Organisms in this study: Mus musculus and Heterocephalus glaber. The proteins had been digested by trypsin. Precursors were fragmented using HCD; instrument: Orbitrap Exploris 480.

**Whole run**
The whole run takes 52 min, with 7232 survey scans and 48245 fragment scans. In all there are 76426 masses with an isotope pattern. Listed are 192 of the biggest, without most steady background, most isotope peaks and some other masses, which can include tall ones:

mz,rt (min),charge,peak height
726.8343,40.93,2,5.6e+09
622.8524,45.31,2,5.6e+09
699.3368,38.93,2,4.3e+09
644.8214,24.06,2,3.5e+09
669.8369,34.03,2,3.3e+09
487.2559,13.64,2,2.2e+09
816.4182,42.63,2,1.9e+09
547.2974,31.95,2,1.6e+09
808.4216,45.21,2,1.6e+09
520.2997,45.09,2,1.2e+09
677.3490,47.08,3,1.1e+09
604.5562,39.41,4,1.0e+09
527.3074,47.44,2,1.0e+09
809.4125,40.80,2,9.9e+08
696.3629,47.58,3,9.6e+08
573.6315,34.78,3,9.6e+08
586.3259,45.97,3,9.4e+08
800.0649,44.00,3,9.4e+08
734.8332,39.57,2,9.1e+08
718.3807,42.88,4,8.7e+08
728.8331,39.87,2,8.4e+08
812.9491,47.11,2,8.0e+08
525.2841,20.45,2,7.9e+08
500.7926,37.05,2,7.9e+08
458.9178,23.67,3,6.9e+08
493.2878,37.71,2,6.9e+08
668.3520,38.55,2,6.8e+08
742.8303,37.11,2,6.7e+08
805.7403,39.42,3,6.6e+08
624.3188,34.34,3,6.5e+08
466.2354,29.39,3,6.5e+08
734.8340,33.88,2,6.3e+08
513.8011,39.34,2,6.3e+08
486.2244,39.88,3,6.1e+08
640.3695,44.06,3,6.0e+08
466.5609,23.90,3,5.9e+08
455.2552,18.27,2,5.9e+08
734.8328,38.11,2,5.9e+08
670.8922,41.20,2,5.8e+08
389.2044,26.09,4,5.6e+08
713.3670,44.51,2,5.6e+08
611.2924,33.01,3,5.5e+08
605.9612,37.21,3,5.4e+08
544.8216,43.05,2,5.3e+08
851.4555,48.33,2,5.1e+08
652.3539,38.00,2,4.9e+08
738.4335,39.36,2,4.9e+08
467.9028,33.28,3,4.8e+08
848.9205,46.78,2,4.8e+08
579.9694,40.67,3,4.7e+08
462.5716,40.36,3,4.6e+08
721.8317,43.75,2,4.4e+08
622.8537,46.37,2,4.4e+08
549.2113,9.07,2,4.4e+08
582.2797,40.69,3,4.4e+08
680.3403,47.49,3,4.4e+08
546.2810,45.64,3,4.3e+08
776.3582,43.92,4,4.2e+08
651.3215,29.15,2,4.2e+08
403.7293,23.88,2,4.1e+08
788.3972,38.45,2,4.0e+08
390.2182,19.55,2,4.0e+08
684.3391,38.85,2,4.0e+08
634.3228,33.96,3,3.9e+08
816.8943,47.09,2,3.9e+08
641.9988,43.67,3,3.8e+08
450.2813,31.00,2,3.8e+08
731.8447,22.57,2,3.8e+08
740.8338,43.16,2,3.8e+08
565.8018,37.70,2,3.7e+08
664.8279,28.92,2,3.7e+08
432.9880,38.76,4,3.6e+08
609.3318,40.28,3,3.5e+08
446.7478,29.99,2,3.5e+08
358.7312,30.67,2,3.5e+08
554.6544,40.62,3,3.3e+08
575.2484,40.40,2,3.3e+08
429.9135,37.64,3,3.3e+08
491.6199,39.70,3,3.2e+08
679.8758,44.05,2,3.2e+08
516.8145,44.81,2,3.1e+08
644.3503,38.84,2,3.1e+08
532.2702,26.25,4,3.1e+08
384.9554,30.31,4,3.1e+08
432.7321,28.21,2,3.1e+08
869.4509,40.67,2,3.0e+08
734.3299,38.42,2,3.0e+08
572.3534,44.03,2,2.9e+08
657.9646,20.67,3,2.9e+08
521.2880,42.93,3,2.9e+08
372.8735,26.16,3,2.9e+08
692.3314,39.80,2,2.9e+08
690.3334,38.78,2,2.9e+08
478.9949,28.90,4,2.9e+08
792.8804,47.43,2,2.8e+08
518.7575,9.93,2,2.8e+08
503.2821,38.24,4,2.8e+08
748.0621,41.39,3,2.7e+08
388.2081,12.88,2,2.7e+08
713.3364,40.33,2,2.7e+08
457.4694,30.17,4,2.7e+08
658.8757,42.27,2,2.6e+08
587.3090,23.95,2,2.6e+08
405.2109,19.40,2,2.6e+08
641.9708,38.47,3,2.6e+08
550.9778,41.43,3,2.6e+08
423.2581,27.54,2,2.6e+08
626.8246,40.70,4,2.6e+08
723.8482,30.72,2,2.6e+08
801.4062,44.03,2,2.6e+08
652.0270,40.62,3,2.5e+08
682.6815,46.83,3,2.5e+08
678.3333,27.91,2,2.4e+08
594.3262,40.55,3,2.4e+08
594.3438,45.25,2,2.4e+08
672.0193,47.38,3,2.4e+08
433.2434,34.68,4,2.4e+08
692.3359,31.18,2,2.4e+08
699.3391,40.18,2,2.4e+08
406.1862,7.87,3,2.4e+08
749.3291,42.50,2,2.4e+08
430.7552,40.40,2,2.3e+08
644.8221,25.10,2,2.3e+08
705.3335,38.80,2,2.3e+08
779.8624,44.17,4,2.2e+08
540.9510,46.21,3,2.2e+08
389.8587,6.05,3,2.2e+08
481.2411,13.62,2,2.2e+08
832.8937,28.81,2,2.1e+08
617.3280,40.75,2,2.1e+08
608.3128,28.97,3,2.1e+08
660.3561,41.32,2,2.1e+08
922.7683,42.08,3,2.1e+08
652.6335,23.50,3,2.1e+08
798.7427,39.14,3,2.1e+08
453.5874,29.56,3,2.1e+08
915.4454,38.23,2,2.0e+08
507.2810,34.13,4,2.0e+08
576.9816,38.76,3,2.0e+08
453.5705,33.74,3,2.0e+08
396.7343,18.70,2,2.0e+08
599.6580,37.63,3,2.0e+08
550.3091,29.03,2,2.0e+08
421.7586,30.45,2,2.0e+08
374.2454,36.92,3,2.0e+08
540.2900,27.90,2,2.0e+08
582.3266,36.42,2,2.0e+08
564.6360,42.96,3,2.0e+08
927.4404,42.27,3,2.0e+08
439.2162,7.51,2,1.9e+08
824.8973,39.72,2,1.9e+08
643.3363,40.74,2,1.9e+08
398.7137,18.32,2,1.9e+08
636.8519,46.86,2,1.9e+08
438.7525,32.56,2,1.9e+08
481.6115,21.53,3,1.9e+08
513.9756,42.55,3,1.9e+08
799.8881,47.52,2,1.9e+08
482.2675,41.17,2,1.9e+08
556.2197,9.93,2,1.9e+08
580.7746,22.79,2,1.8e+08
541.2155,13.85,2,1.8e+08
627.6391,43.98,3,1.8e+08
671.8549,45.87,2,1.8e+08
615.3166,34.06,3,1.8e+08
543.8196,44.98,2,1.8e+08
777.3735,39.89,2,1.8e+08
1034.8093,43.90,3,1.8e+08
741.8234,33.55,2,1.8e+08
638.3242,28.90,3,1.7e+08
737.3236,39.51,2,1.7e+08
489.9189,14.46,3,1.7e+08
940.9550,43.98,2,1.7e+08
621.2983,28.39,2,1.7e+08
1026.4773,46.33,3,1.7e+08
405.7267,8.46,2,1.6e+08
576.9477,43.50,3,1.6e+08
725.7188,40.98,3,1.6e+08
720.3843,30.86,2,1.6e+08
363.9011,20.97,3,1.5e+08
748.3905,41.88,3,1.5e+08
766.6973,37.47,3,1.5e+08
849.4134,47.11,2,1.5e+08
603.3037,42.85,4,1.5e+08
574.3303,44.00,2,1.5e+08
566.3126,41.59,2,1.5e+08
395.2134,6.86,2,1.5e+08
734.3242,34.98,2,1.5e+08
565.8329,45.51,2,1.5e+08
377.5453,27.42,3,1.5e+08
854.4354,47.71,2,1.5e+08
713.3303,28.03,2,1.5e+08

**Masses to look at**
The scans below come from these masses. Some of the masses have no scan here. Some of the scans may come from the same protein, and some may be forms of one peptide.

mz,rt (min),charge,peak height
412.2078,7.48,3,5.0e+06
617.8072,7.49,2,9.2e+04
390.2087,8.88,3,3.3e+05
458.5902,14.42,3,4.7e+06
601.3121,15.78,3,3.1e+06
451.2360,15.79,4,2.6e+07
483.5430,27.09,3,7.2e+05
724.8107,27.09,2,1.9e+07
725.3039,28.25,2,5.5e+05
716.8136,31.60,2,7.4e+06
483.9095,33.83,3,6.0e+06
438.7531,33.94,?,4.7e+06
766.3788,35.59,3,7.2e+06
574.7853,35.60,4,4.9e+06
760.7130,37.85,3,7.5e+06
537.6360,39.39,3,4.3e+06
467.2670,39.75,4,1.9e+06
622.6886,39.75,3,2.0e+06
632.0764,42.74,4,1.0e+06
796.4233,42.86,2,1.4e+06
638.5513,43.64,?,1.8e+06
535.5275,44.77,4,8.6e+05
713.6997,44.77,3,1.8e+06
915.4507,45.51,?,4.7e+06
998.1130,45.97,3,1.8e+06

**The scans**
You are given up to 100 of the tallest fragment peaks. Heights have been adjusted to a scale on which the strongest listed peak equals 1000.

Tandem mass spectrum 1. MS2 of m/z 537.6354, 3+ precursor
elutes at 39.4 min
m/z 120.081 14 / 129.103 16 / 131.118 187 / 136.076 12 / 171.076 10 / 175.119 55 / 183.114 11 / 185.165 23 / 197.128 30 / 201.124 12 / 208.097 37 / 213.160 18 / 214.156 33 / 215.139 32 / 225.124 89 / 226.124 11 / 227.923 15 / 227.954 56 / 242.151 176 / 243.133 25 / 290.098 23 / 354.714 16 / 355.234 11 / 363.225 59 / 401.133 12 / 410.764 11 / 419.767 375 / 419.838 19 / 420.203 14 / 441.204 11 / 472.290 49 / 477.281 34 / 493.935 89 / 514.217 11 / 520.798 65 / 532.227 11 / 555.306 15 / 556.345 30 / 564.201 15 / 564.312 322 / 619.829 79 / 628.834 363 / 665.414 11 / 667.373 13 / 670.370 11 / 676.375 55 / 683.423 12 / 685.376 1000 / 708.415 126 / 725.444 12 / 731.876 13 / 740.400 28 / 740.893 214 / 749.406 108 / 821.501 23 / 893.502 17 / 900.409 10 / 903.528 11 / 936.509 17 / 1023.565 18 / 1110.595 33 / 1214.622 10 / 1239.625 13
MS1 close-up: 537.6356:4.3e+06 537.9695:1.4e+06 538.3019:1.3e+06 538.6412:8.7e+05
Fragment matches: 175.12: y1 +R | 472.29: y4 +PLS | 725.44: y6 +PR | 363.23: y6++ | 419.77: y7++ +L | 477.28: y8++ +D | 520.80: y9++ +S | 564.31: y10++ +S | 628.83: y11++ +E | 685.38: y12++ +L | 749.41: y13++ +Q | 242.15: b2 +LQ | 355.23: b3 +L | 708.42: y6-NH3 | 354.71: y6-NH3++ | 821.50: y7-NH3 | 410.76: y7-H2O++ | 1023.57: y9-NH3 | 1110.60: y10-NH3 | 555.31: y10-H2O++ | 1239.63: y11-NH3 | 619.83: y11-H2O++ | 676.38: y12-H2O++ | 740.40: y13-H2O++ | 740.89: y13-NH3++ | 225.12: b2-NH3 | 214.16: a2 | 183.11: int. LS-H2O | 201.12: int. LS | 215.14: int. LE-CO | 243.13: int. LE | 290.10: int. SSD
Candidate sequences:
  LQLESSDLPRPLSR [99%]
From: cyclin-dependent kinase (Cdk18, A0AAX6PWY4, Heterocephalus glaber)

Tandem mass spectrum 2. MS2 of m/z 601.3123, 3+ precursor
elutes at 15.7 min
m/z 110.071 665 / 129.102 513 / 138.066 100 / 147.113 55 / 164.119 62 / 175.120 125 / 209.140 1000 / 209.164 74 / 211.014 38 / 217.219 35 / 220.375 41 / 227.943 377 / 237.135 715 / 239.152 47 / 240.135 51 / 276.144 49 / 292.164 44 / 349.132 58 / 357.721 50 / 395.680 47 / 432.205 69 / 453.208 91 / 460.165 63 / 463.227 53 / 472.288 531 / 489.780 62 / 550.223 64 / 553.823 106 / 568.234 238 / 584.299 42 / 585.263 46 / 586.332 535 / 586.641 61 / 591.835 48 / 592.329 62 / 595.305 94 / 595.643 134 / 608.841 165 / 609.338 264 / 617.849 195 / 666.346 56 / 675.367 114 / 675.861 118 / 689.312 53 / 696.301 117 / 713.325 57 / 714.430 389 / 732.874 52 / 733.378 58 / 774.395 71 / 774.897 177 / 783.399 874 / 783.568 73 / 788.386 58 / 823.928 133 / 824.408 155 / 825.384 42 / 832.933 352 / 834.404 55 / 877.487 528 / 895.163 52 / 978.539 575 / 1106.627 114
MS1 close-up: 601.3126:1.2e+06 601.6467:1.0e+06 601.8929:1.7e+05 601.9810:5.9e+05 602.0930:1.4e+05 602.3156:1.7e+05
Fragment matches: 175.12: y1 +R | 472.29: y4 +PSL | 586.33: y5 +N | 714.43: y6 +K | 357.72: y6++ | 877.49: y7 +Y | 978.54: y8 +T | 489.78: y8++ | 1106.63: y9 +K | 553.82: y9++ | 617.85: y10++ +Q | 675.37: y11++ +D | 732.87: y12++ +D | 783.40: y13++ +T | 832.93: y14++ +V | 237.14: b2 +HV | 453.21: b4 +TD | 568.23: b5 +D | 696.30: b6 +Q | 463.23: b8++ +KT | 608.84: y10-H2O++ | 609.34: y10-NH3++ | 666.35: y11-H2O++ | 774.40: y13-H2O++ | 774.90: y13-NH3++ | 823.93: y14-H2O++ | 824.41: y14-NH3++ | 550.22: b5-H2O | 209.14: a2 | 595.31: precursor-H2O+++ | 595.64: precursor-NH3+++ | 292.16: int. YK | 110.07: immonium H | 733.38: y12++ isotope
Candidate sequences:
  HVTDDQKTYKNPSLR [99%]
From: Adenylyl cyclase-associated protein (Cap2, A0AAX6PBB4, Heterocephalus glaber)

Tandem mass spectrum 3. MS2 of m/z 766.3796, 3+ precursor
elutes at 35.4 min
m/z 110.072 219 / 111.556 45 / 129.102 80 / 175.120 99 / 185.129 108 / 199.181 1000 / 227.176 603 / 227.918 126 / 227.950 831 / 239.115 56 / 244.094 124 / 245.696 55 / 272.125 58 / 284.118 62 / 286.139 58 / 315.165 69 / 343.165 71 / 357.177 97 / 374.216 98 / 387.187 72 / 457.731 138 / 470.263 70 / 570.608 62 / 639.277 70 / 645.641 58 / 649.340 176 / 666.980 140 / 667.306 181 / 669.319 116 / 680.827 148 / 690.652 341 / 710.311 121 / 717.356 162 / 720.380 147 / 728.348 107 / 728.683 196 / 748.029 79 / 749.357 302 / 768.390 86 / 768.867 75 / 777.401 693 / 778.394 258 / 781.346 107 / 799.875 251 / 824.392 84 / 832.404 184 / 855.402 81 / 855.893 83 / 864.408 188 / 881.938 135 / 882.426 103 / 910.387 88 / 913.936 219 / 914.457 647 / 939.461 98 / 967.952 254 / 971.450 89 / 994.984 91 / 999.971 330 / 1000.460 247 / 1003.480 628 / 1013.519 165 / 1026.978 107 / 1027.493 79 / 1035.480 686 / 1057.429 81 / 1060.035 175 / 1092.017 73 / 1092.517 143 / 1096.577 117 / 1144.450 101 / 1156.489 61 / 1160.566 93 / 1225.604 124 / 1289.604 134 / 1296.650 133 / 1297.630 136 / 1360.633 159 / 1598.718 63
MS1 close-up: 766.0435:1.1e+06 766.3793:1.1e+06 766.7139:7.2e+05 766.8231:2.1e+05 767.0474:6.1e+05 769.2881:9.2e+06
Fragment matches: 175.12: y1 +R | 374.22: y3 +AQ | 649.34: y5 +FQ | 720.38: y6 +A | 777.40: y7 +G | 914.46: y8 +H | 457.73: y8++ | 1013.52: y9 +V | 1160.57: y10 +M[Oxidation] | 1289.60: y11 +E | 1360.63: y12 +A | 680.83: y12++ | 749.36: y13++ +H | 799.88: y14++ +T | 864.41: y15++ +E | 913.94: y16++ +V | 971.45: y17++ +D | 999.97: y18++ +G | 666.98: y18+++ | 1035.48: y19++ +A | 690.65: y19+++ | 1092.02: y20++ +L | 728.35: y20+++ | 227.18: b2 +IL | 470.26: b5 +AGD | 824.39: b16++ | 1225.60: y11-CH4SO | 1296.65: y12-CH4SO | 717.36: y13-CH4SO++ | 832.40: y15-CH4SO++ | 855.40: y15-H2O++ | 855.89: y15-NH3++ | 881.94: y16-CH4SO++ | 1003.48: y19-CH4SO++ | 1026.98: y19-NH3++ | 199.18: a2 | 185.13: int. LA | 239.12: int. TH | 244.09: int. AGD | 272.13: int. GDV | 343.17: int. AGDV | 357.18: int. LAGD | 110.07: immonium H | 728.68: y20+++ isotope | 1092.52: y20++ isotope
Candidate sequences:
  ILAGDVETHAEM[Oxidation]VHGAFQAQR via the M+1 peak [99%]
From: Adenylyl cyclase-associated protein (Cap2, A0AAX6PBB4, Heterocephalus glaber)

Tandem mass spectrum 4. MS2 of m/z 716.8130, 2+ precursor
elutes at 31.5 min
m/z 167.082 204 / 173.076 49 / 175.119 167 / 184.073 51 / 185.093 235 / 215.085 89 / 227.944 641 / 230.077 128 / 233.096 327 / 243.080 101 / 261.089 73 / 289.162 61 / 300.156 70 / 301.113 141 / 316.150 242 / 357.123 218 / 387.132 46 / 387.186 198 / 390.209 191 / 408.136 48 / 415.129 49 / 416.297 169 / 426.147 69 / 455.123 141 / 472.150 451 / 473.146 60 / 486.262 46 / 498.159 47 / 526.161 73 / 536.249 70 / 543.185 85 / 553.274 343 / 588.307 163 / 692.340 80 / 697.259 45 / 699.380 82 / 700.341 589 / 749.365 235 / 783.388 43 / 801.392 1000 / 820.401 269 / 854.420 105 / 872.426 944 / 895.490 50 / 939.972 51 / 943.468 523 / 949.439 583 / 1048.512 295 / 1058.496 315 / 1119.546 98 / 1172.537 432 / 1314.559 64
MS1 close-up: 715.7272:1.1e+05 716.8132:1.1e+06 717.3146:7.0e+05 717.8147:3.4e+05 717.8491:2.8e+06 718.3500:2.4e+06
Fragment matches: 175.12: y1 +R | 289.16: y2 +N | 390.21: y3 +T | 553.27: y4 +Y | 700.34: y5 +F | 801.39: y6 +T | 872.43: y7 +A | 943.47: y8 +A | 1058.50: y9 +D | 1172.54: y10 +N | 261.09: b2 +EM | 536.25: y4-NH3 | 783.39: y6-H2O | 854.42: y7-H2O | 243.08: b2-H2O | 357.12: b3-H2O | 472.15: b4-H2O | 543.19: b5-H2O | 233.10: a2 | 230.08: int. ND | 301.11: int. NDA
Candidate sequences:
  EMNDAATFYTNR [99%]
From: Adenylyl cyclase-associated protein (Cap2, A0AAX6PBB4, Heterocephalus glaber)

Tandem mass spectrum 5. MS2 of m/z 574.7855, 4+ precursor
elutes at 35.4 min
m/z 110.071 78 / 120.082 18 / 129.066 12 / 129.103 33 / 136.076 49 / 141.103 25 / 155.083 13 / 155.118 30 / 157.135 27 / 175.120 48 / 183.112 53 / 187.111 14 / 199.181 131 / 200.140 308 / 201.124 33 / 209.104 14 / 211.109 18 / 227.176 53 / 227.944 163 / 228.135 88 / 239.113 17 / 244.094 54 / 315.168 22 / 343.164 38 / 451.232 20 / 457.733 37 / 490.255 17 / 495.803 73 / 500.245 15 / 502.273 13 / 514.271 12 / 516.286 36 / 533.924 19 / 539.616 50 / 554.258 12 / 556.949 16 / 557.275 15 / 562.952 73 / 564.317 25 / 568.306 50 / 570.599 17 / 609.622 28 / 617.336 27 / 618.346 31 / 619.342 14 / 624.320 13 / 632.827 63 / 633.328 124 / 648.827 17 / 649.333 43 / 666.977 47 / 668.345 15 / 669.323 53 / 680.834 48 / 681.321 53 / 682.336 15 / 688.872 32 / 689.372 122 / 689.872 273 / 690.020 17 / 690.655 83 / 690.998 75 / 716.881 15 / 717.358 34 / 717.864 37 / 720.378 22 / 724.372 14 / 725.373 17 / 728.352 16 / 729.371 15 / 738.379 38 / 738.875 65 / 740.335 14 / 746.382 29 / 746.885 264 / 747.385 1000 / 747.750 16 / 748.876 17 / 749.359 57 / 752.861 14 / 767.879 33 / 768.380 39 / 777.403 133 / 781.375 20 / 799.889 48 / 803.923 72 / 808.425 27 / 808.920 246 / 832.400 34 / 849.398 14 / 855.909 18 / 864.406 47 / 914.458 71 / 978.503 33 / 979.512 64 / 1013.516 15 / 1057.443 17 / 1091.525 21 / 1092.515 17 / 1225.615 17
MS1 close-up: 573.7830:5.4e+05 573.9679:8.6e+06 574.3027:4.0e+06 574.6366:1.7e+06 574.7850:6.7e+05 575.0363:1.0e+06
Fragment matches: 175.12: y1 +R | 502.27: y4 +QAQ | 649.33: y5 +F | 720.38: y6 +A | 777.40: y7 +G | 914.46: y8 +H | 457.73: y8++ | 1013.52: y9 +V | 680.83: y12++ +AEM[Oxidation] | 749.36: y13++ +H | 799.89: y14++ +T | 864.41: y15++ +E | 609.62: y16+++ +V | 666.98: y18+++ +GD | 690.66: y19+++ +A | 728.35: y20+++ +L | 227.18: b2 +IL | 1225.62: y11-CH4SO | 648.83: y12-CH4SO++ | 717.36: y13-CH4SO++ | 740.34: y13-H2O++ | 767.88: y14-CH4SO++ | 832.40: y15-CH4SO++ | 199.18: a2 | 110.07: immonium H | 120.08: immonium F | 717.86: y13-CH4SO++ isotope | 768.38: y14-CH4SO++ isotope
Candidate sequences:
  ILAGDVETHAEM[Oxidation]VHGAFQAQR [99%]
From: Adenylyl cyclase-associated protein (Cap2, A0AAX6PBB4, Heterocephalus glaber)

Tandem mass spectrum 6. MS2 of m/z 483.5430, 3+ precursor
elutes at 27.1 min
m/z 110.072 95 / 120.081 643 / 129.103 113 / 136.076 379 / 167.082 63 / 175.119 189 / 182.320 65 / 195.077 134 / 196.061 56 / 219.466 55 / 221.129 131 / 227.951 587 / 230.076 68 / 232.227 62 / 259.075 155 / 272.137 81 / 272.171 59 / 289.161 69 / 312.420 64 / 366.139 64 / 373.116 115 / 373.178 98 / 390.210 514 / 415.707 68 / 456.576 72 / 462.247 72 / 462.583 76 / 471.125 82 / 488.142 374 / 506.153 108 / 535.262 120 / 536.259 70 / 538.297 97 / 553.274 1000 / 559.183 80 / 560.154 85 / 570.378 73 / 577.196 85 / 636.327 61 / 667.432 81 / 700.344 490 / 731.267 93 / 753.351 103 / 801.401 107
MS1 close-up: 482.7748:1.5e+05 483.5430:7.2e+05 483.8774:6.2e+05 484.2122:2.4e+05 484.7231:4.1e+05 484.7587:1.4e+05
Against scan 4, the neutral mass is about 16.00 Da heavier. Recurring here: scan 4's y1, y2, y3, y4, y5 and y6.
Fragment matches: 175.12: y1 +R | 289.16: y2 +N | 390.21: y3 +T | 553.27: y4 +Y | 700.34: y5 +F | 801.40: y6 +T | 506.15: b4 | 577.20: b5 +A | 272.14: y2-NH3 | 373.18: y3-NH3 | 535.26: y4-H2O | 259.08: b2-H2O | 373.12: b3-H2O | 488.14: b4-H2O | 559.18: b5-H2O | 731.27: b7-H2O | 230.08: int. ND | 120.08: immonium F | 136.08: immonium Y
Candidate sequences:
  EM[Oxidation]NDAATFYTNR [99%]
From: Adenylyl cyclase-associated protein (Cap2, A0AAX6PBB4, Heterocephalus glaber)

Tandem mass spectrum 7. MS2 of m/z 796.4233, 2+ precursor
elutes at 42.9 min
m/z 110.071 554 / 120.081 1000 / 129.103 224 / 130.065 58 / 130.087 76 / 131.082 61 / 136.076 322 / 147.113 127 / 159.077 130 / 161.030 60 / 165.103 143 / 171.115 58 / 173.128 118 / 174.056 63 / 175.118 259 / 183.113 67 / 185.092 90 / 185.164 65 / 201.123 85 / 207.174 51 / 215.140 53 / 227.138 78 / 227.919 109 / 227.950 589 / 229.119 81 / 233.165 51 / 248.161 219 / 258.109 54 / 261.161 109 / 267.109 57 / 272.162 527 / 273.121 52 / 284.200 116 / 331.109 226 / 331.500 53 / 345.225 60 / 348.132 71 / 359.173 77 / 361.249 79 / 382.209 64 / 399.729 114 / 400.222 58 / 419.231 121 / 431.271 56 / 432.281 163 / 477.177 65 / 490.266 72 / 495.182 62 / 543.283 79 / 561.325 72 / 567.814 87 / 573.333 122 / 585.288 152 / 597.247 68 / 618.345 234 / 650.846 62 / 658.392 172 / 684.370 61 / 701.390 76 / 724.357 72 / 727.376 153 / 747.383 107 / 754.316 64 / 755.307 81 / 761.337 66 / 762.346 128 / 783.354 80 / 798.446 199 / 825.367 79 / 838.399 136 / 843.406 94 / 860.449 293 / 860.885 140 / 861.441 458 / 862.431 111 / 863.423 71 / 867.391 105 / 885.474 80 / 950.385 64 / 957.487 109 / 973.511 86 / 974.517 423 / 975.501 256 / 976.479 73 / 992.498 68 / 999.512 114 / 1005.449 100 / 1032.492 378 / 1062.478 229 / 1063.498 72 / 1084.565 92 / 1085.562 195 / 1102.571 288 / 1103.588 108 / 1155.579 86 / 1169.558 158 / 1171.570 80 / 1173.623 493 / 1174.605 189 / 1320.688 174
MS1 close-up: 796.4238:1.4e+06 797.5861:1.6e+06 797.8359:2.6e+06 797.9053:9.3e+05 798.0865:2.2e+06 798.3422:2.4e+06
Fragment matches: 147.11: y1 +K | 248.16: y2 +T | 361.25: y3 +I | 432.28: y4 +A | 561.33: y5 +E | 618.35: y6 +G | 747.38: y7 +Q[Deamidated] | 861.44: y8 +N | 974.52: y9 +L | 1102.57: y10 +Q | 1173.62: y11 +A | 1320.69: y12 +F | 159.08: b2 +SA | 272.16: b3 +L | 419.23: b4 +F | 490.27: b5 +A | 129.10: y1-H2O | 130.09: y1-NH3 | 843.41: y8-H2O | 957.49: y9-NH3 | 1084.57: y10-H2O | 1085.56: y10-NH3 | 543.28: y10-NH3++ | 1155.58: y11-H2O | 131.08: a2 | 258.11: int. GEA | 120.08: immonium F
Candidate sequences:
  SALFAQLNQ[Deamidated]GEAITK [90%]
  SALFAQLN[Deamidated]QGEAITK [5%]
The doubt is over which residue is modified.
From: Adenylyl cyclase-associated protein (Cap2, A0AAX6PBB4, Heterocephalus glaber)

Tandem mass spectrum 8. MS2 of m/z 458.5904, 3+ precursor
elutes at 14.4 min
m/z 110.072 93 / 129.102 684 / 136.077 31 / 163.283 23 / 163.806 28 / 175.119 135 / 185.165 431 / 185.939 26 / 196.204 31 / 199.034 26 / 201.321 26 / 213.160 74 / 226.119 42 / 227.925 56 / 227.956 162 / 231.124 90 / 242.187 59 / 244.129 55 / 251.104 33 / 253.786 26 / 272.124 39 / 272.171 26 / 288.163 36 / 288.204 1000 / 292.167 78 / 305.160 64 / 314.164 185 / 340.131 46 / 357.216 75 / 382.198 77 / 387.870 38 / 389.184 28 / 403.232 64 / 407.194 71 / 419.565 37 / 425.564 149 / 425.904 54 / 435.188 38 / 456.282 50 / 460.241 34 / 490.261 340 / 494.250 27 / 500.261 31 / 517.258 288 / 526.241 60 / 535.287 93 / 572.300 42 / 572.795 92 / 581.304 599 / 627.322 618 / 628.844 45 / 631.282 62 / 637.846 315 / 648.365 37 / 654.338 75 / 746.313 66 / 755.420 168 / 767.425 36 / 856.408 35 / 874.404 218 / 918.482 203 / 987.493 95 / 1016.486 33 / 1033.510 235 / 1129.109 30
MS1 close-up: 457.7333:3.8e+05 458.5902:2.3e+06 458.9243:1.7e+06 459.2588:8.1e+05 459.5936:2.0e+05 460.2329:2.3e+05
Fragment matches: 175.12: y1 +R | 288.20: y2 +L | 403.23: y3 +D | 490.26: y4 +S | 627.32: y5 +H | 314.16: y5++ | 755.42: y6 +K | 918.48: y7 +Y | 1033.51: y8 +D | 517.26: y8++ | 581.30: y9++ +K | 387.87: y9+++ | 637.85: y10++ +L | 425.56: y10+++ | 213.16: b2 +VL | 456.28: b4 +KD | 305.16: y5-H2O++ | 1016.49: y8-NH3 | 572.30: y9-H2O++ | 572.80: y9-NH3++ | 628.84: y10-H2O++ | 185.17: a2 | 242.19: int. LK | 244.13: int. KD | 292.17: int. YK | 357.22: int. LKD | 407.19: int. KDY | 535.29: int. KDYK | 110.07: immonium H | 136.08: immonium Y
Candidate sequences:
  VLKDYKHSDLR [99%]
From: Adenylyl cyclase-associated protein (Cap2, A0AAX6PBB4, Heterocephalus glaber)

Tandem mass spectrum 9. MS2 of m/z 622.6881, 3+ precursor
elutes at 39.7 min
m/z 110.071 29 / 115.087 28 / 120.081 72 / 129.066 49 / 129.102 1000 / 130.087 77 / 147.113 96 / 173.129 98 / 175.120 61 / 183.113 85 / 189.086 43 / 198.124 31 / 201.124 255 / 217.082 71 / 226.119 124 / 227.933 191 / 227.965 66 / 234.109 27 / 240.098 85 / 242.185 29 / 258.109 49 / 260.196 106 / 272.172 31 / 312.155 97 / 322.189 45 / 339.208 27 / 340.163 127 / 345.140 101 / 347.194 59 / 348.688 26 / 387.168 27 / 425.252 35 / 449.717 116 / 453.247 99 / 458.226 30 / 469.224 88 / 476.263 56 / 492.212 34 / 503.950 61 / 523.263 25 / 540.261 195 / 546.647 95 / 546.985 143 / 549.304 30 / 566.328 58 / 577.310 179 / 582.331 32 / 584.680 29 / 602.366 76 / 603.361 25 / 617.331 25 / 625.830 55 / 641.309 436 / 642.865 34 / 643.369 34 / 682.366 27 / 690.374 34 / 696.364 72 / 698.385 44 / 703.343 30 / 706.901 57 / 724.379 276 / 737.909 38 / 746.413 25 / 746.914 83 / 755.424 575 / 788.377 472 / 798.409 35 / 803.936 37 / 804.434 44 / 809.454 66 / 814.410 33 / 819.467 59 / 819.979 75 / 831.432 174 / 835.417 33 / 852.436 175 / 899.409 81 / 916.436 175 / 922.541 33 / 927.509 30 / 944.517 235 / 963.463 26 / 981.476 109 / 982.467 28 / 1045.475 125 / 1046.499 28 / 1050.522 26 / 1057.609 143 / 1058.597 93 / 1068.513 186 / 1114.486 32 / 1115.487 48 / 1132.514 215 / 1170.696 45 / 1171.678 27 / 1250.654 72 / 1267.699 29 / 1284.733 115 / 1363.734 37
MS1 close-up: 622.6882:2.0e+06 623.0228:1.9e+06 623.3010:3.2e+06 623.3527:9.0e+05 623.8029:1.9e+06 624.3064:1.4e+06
Fragment matches: 147.11: y1 +K | 260.20: y2 +L | 602.37: y5 +RGE | 831.43: y7 +ND | 944.52: y8 +I | 1057.61: y9 +L | 1170.70: y10 +L | 1284.73: y11 +N | 642.87: y11++ | 706.90: y12++ +Q | 755.42: y13++ +P | 503.95: y13+++ | 819.47: y14++ +K | 546.65: y14+++ | 582.33: b5 | 696.36: b6 +N | 348.69: b6++ | 809.45: b7 +L | 922.54: b8 +L | 803.94: b14++ | 129.10: y1-H2O | 130.09: y1-NH3 | 242.19: y2-H2O | 814.41: y7-NH3 | 1267.70: y11-NH3 | 698.39: y12-NH3++ | 746.41: y13-H2O++ | 746.91: y13-NH3++ | 339.21: b3-H2O | 566.33: b10-H2O++ | 201.12: a2 | 340.16: int. PQN | 453.25: int. PQNL | 546.99: y14+++ isotope | 643.37: y11++ isotope | 804.43: b14++ isotope
Candidate sequences:
  DLKPQNLLINDRGELK [99%]
From: cyclin-dependent kinase (Cdk18, A0AAX6PWY4, Heterocephalus glaber)

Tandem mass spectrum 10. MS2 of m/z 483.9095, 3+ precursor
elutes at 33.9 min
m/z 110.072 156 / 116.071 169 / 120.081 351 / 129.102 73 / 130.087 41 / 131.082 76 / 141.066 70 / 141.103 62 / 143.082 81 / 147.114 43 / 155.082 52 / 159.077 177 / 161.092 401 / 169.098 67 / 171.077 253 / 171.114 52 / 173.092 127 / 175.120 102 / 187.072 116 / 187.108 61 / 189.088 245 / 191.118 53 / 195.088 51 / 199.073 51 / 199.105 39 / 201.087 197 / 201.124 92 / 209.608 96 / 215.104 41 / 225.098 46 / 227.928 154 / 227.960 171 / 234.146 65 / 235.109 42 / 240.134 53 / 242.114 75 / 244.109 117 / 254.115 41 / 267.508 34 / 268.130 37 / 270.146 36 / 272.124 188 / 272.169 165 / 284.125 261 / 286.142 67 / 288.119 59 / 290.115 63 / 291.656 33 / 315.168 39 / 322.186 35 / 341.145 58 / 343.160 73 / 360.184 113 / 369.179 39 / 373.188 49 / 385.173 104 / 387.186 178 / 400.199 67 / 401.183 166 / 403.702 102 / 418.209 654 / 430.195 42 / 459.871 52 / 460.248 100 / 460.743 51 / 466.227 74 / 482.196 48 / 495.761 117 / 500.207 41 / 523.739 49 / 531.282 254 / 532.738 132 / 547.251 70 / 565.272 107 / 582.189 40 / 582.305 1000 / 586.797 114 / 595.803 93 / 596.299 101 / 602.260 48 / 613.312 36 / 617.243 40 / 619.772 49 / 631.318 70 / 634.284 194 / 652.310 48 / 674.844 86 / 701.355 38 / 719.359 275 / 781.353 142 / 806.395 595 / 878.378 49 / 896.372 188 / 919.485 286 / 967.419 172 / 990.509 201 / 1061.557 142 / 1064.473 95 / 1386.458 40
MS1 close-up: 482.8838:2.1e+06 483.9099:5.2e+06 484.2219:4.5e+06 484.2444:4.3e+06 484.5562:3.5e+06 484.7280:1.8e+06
Fragment matches: 175.12: y1 +R | 322.19: y2 +F | 582.31: y4 +PY | 291.66: y4++ | 719.36: y5 +H | 360.18: y5++ | 806.40: y6 +S | 403.70: y6++ | 919.49: y7 +L | 460.25: y7++ | 990.51: y8 +A | 495.76: y8++ | 1061.56: y9 +A | 531.28: y9++ | 595.80: y10++ +E | 631.32: y11++ +A | 674.84: y12++ +S | 189.09: b2 +TS | 565.27: y4-NH3 | 586.80: y10-H2O++ | 171.08: b2-H2O | 242.11: b3-H2O | 161.09: a2 | 131.08: int. SA-CO | 141.07: int. SA-H2O | 143.08: int. AA | 159.08: int. SA | 173.09: int. AE-CO | 201.09: int. AE | 201.12: int. LS | 225.10: int. SH | 254.12: int. AEA-H2O | 272.12: int. AEA | 288.12: int. SAE | 343.16: int. AEAA | 110.07: immonium H | 120.08: immonium F
Candidate sequences:
  TSAEAALSHPYFR [99%]
From: cyclin-dependent kinase (Cdk18, A0AAX6PWY4, Heterocephalus glaber)

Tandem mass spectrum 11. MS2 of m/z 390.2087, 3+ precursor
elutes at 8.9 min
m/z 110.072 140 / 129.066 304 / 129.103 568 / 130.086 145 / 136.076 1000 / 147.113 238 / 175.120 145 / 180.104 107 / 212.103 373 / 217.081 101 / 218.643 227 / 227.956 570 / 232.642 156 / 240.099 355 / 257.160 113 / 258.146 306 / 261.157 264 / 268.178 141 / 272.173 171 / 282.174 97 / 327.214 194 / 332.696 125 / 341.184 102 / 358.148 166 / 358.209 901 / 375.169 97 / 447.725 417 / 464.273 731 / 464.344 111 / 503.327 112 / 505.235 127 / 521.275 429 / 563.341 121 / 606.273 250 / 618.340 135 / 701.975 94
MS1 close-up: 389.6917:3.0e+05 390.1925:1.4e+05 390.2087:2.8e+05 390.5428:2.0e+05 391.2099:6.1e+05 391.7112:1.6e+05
Fragment matches: 147.11: y1 +K | 606.27: y5 | 327.21: b3 +GLR | 464.27: b4 +H | 232.64: b4++ | 563.34: b5 +V | 282.17: b5++ | 332.70: b6++ +T | 447.73: b8++ +DD | 129.10: y1-H2O | 130.09: y1-NH3 | 257.16: y2-H2O | 258.15: y2-NH3 | 110.07: immonium H
Candidate sequences:
  GLRHVTDDQK [99%]
From: Adenylyl cyclase-associated protein (Cap2, A0AAX6PBB4, Heterocephalus glaber)

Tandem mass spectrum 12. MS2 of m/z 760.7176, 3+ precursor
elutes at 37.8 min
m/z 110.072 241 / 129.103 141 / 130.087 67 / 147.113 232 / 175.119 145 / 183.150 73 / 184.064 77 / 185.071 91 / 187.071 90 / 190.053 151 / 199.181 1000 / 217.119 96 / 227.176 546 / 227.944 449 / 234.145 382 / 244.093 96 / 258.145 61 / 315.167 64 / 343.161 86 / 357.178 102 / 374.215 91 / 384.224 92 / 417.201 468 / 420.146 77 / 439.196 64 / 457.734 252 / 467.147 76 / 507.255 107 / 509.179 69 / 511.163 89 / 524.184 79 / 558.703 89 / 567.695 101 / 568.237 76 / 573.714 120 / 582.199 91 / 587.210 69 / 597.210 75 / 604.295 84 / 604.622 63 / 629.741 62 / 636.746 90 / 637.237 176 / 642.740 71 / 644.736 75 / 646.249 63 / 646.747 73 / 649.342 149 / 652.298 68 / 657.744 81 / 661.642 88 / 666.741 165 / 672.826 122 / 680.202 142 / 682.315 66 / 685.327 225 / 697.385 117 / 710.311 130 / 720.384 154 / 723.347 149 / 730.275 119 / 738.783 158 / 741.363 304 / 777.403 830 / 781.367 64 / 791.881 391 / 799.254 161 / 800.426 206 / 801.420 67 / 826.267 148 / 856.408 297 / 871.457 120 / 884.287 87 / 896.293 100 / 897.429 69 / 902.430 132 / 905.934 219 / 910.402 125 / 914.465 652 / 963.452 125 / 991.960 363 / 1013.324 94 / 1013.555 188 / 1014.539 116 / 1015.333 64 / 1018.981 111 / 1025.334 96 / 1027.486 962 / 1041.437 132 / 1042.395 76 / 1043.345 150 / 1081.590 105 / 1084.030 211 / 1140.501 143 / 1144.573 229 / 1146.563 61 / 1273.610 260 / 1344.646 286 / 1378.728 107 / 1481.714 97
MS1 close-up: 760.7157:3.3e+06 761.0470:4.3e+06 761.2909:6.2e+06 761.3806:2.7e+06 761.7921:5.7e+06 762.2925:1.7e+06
Relative to scan 5, this peptide measures about 15.98 Da lighter. Recurring here: that scan's b2, y1, y5, y6, y7, y8 and y8++. Moved by the same mass, divided by the ion's charge: scan 5's y13++ to 741.36, y14++ to 791.88, y15++ to 856.41, y18+++ to 661.64, y19+++ to 685.33.
Fragment matches: 175.12: y1 +R | 374.22: y3 +AQ | 649.34: y5 +FQ | 720.38: y6 +A | 777.40: y7 +G | 914.47: y8 +H | 457.73: y8++ | 1144.57: y10 +MV | 1273.61: y11 +E | 1344.65: y12 +A | 672.83: y12++ | 1481.71: y13 +H | 741.36: y13++ | 791.88: y14++ +T | 856.41: y15++ +E | 905.93: y16++ +V | 963.45: y17++ +D | 991.96: y18++ +G | 661.64: y18+++ | 1027.49: y19++ +A | 685.33: y19+++ | 1084.03: y20++ +L | 227.18: b2 +IL | 897.43: y8-NH3 | 1018.98: y19-NH3++ | 199.18: a2 | 244.09: int. AGD | 343.16: int. AGDV | 357.18: int. LAGD | 439.20: int. ETHA | 110.07: immonium H
Candidate sequences:
  ILAGDVETHAEMVHGAFQAQR [90%]
From: Adenylyl cyclase-associated protein (Cap2, A0AAX6PBB4, Heterocephalus glaber)

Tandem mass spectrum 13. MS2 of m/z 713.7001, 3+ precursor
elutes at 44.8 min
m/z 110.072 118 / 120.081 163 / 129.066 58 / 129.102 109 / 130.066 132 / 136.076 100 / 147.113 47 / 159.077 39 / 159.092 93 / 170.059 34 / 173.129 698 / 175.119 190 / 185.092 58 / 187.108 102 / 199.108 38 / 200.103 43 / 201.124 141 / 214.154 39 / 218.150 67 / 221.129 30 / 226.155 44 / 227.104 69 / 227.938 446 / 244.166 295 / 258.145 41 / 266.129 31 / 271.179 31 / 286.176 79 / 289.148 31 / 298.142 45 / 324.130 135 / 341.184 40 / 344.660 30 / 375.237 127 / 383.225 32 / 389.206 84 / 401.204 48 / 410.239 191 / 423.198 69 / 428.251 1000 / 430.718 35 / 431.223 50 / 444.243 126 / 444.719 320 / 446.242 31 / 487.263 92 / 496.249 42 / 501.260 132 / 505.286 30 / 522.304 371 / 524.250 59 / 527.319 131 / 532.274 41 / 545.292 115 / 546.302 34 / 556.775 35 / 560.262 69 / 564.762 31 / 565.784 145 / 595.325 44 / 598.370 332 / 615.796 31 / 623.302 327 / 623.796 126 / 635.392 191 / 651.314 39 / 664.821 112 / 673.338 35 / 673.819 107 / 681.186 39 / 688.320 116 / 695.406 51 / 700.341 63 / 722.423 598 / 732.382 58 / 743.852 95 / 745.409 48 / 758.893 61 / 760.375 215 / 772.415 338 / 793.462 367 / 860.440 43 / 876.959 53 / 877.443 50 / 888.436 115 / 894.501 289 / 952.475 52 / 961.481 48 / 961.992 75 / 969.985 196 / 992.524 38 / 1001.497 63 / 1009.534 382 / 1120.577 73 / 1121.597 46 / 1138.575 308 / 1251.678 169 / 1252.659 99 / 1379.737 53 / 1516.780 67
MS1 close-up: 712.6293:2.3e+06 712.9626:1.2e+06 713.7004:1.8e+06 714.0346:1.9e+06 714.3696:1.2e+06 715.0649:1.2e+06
Fragment matches: 175.12: y1 +R | 375.24: y3 +SL | 522.30: y4 +F | 635.39: y5 +I | 722.42: y6 +S | 793.46: y7 +A | 894.50: y8 +T | 1009.53: y9 +D | 1138.58: y10 +E | 1251.68: y11 +L | 1379.74: y12 +Q | 1516.78: y13 +H | 758.89: y13++ | 876.96: y15++ +HV | 969.99: y17++ +GE | 201.12: b2 +SL | 258.15: b3 +G | 524.25: b5 +EH | 760.38: b7 +VH | 888.44: b8 +Q | 444.72: b8++ | 501.26: b9++ +L | 565.78: b10++ +E | 673.82: b12++ +DT | 271.18: y2-NH3 | 505.29: y4-NH3 | 992.52: y9-NH3 | 1120.58: y10-H2O | 961.48: y17-NH3++ | 556.78: b10-H2O++ | 664.82: b12-H2O++ | 700.34: b13-H2O++ | 743.85: b14-H2O++ | 173.13: a2 | 732.38: a7 | 860.44: a8 | 159.08: int. AS | 324.13: int. GEH | 423.20: int. GEHV | 110.07: immonium H | 120.08: immonium F
Candidate sequences:
  SLGEHVHQLEDTASIFSLR [99%]
From: cyclin-dependent kinase (Cdk18, A0AAX6PWY4, Heterocephalus glaber)

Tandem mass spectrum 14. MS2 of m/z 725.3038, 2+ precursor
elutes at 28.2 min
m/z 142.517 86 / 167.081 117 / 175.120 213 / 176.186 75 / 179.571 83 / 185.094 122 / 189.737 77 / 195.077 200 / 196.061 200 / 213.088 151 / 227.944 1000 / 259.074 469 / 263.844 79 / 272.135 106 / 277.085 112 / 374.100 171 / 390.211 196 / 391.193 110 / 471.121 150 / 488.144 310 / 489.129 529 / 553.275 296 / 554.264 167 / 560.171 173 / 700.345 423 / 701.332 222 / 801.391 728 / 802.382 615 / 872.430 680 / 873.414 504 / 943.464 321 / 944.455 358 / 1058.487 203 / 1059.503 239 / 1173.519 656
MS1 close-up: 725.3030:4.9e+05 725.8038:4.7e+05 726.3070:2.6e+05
Compared with scan 6, this peptide measures about 0.99 Da heavier. Shared peaks include scan 6's y1, y3, y4, y5 and y6.
Fragment matches: 175.12: y1 +R | 390.21: y3 +TN | 553.28: y4 +Y | 700.35: y5 +F | 801.39: y6 +T | 872.43: y7 +A | 943.46: y8 +A | 1058.49: y9 +D | 1173.52: y10 +N[Deamidated] | 277.09: b2 +EM[Oxidation] | 272.14: y2-NH3 | 213.09: b2-CH4SO | 259.07: b2-H2O | 374.10: b3-H2O | 489.13: b4-H2O | 560.17: b5-H2O
Candidate sequences:
  EM[Oxidation]N[Deamidated]DAATFYTNR [90%]
From: Adenylyl cyclase-associated protein (Cap2, A0AAX6PBB4, Heterocephalus glaber)

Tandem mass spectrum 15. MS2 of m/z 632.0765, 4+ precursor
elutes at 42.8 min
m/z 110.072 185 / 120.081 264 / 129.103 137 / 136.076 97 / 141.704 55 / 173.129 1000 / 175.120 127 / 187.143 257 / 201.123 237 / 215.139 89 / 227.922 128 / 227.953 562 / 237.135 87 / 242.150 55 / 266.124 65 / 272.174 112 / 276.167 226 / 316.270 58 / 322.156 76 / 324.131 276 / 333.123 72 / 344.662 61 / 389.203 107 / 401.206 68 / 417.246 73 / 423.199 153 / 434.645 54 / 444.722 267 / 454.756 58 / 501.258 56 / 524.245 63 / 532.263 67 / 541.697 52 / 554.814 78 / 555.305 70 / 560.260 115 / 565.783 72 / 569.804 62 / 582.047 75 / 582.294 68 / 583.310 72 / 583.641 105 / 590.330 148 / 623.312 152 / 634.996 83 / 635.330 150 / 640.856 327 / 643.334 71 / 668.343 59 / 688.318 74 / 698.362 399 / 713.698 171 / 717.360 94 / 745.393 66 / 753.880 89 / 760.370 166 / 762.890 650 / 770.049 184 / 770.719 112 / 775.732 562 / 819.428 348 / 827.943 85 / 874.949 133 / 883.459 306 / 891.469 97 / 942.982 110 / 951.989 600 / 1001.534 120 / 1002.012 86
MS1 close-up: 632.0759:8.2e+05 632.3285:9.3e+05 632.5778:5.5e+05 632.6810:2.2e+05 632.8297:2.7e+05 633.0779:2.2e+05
Compared with scan 13, this peptide measures about 386.20 Da heavier. Recurring here: that scan's b2, b5, b7, b8++, b9++, b10++ and y1. Moved by the same mass, divided by the ion's charge: scan 13's y13++ to 951.99 (y16++ here).
Fragment matches: 175.12: y1 +R | 276.17: y2 +T | 454.76: y7++ | 554.81: y9++ +SI | 590.33: y10++ +A | 640.86: y11++ +T | 698.36: y12++ +D | 762.89: y13++ +E | 819.43: y14++ +L | 883.46: y15++ +Q | 951.99: y16++ +H | 635.00: y16+++ | 713.70: y18+++ +HV | 775.73: y20+++ +GE | 582.05: y20++++ | 201.12: b2 +SL | 524.25: b5 +GEH | 623.31: b6 +V | 760.37: b7 +H | 444.72: b8++ +Q | 1001.53: b9 +L | 501.26: b9++ | 565.78: b10++ +E | 891.47: y7-NH3 | 753.88: y13-H2O++ | 874.95: y15-NH3++ | 942.98: y16-H2O++ | 173.13: a2 | 237.14: int. HV | 242.15: int. QL | 266.12: int. HQ | 324.13: int. GEH | 423.20: int. GEHV | 110.07: immonium H | 120.08: immonium F | 582.29: y20++++ isotope | 635.33: y16+++ isotope
Candidate sequences:
  SLGEHVHQLEDTASIFSLRETR [99%]
From: cyclin-dependent kinase (Cdk18, A0AAX6PWY4, Heterocephalus glaber)

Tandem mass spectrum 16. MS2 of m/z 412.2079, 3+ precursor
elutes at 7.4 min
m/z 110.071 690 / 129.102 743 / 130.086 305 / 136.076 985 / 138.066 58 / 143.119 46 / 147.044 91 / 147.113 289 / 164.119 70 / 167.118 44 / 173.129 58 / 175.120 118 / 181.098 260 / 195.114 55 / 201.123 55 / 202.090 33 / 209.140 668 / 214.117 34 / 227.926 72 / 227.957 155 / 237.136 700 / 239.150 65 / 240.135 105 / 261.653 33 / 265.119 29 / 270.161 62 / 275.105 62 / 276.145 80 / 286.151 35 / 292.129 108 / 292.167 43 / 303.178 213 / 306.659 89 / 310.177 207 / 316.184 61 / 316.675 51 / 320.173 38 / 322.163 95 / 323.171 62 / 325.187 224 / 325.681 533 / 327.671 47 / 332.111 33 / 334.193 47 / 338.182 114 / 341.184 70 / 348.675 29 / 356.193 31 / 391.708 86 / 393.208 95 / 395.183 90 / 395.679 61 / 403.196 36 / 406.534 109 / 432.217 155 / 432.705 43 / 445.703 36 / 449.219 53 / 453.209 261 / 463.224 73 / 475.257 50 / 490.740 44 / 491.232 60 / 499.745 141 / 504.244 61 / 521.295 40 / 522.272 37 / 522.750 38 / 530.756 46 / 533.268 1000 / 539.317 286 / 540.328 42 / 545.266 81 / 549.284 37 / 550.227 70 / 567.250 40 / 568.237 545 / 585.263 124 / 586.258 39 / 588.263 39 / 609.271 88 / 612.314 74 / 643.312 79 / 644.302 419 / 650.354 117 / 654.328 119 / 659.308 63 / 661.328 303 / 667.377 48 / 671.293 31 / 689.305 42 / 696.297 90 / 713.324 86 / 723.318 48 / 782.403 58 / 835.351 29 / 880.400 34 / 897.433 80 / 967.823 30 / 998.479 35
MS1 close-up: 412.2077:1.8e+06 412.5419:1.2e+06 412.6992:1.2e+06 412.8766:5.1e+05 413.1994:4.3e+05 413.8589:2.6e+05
Compared with scan 2, this peptide measures about 567.31 Da lighter. The peaks in common include that scan's b2, b4, b5, b6 and b8++. Moved by the same mass, divided by the ion's charge: that scan's y6 to 147.11 (y1 here), y7 to 310.18 (y2 here), y9 to 539.32 (y4 here), y9++ to 270.16 (y4++ here), y10++ to 334.19 (y5++ here).
Fragment matches: 147.11: y1 +K | 310.18: y2 +Y | 539.32: y4 +KT | 270.16: y4++ | 667.38: y5 +Q | 334.19: y5++ | 782.40: y6 +D | 391.71: y6++ | 897.43: y7 +D | 449.22: y7++ | 998.48: y8 +T | 499.75: y8++ | 549.28: y9++ +V | 237.14: b2 +HV | 338.18: b3 +T | 453.21: b4 +D | 568.24: b5 +D | 696.30: b6 +Q | 463.22: b8++ +KT | 129.10: y1-H2O | 130.09: y1-NH3 | 292.17: y2-H2O | 393.21: y3-H2O | 261.65: y4-NH3++ | 650.35: y5-NH3 | 325.19: y5-H2O++ | 325.68: y5-NH3++ | 880.40: y7-NH3 | 490.74: y8-H2O++ | 491.23: y8-NH3++ | 320.17: b3-H2O | 550.23: b5-H2O | 209.14: a2 | 406.53: precursor-NH3+++ | 173.13: int. VT-CO | 201.12: int. VT | 265.12: int. TY | 332.11: int. TDD | 110.07: immonium H | 136.08: immonium Y
Candidate sequences:
  HVTDDQKTYK [99%]
From: Adenylyl cyclase-associated protein (Cap2, A0AAX6PBB4, Heterocephalus glaber)

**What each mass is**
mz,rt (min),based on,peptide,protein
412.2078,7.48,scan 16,HVTDDQKTYK,Cap2
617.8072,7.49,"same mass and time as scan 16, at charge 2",HVTDDQKTYK,Cap2
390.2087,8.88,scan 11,GLRHVTDDQK,Cap2
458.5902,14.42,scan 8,VLKDYKHSDLR,Cap2
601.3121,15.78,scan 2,HVTDDQKTYKNPSLR,Cap2
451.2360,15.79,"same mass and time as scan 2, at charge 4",HVTDDQKTYKNPSLR,Cap2
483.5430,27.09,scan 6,EM[Oxidation]NDAATFYTNR,Cap2
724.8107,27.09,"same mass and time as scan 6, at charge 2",EM[Oxidation]NDAATFYTNR,Cap2
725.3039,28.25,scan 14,EM[Oxidation]N[Deamidated]DAATFYTNR,Cap2
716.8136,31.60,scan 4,EMNDAATFYTNR,Cap2
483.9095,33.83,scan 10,TSAEAALSHPYFR,Cdk18
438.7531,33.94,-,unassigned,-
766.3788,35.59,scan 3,ILAGDVETHAEM[Oxidation]VHGAFQAQR via the M+1 peak,Cap2
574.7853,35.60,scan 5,ILAGDVETHAEM[Oxidation]VHGAFQAQR,Cap2
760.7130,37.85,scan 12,ILAGDVETHAEMVHGAFQAQR,Cap2
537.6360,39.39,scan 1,LQLESSDLPRPLSR,Cdk18
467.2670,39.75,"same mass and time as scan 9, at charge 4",DLKPQNLLINDRGELK,Cdk18
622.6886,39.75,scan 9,DLKPQNLLINDRGELK,Cdk18
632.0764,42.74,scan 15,SLGEHVHQLEDTASIFSLRETR,Cdk18
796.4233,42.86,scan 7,SALFAQLNQ[Deamidated]GEAITK (site uncertain),Cap2
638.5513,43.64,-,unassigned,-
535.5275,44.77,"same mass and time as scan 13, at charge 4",SLGEHVHQLEDTASIFSLR,Cdk18
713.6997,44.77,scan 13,SLGEHVHQLEDTASIFSLR,Cdk18
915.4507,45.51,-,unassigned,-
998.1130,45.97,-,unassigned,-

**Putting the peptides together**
- Scans 1, 9, 10, 13 and 15: 5 peptides of cyclin-dependent kinase (Cdk18, A0AAX6PWY4, Heterocephalus glaber). These scans cover residues 146-159, 298-313 and 447-481 of its 507 residues.
- Scans 2, 3, 4, 5, 6, 7, 8, 11, 12, 14 and 16: 7 peptides of Adenylyl cyclase-associated protein (Cap2, A0AAX6PBB4, Heterocephalus glaber). These scans cover residues 66-86, 158-180 and 261-293 of its 476 residues.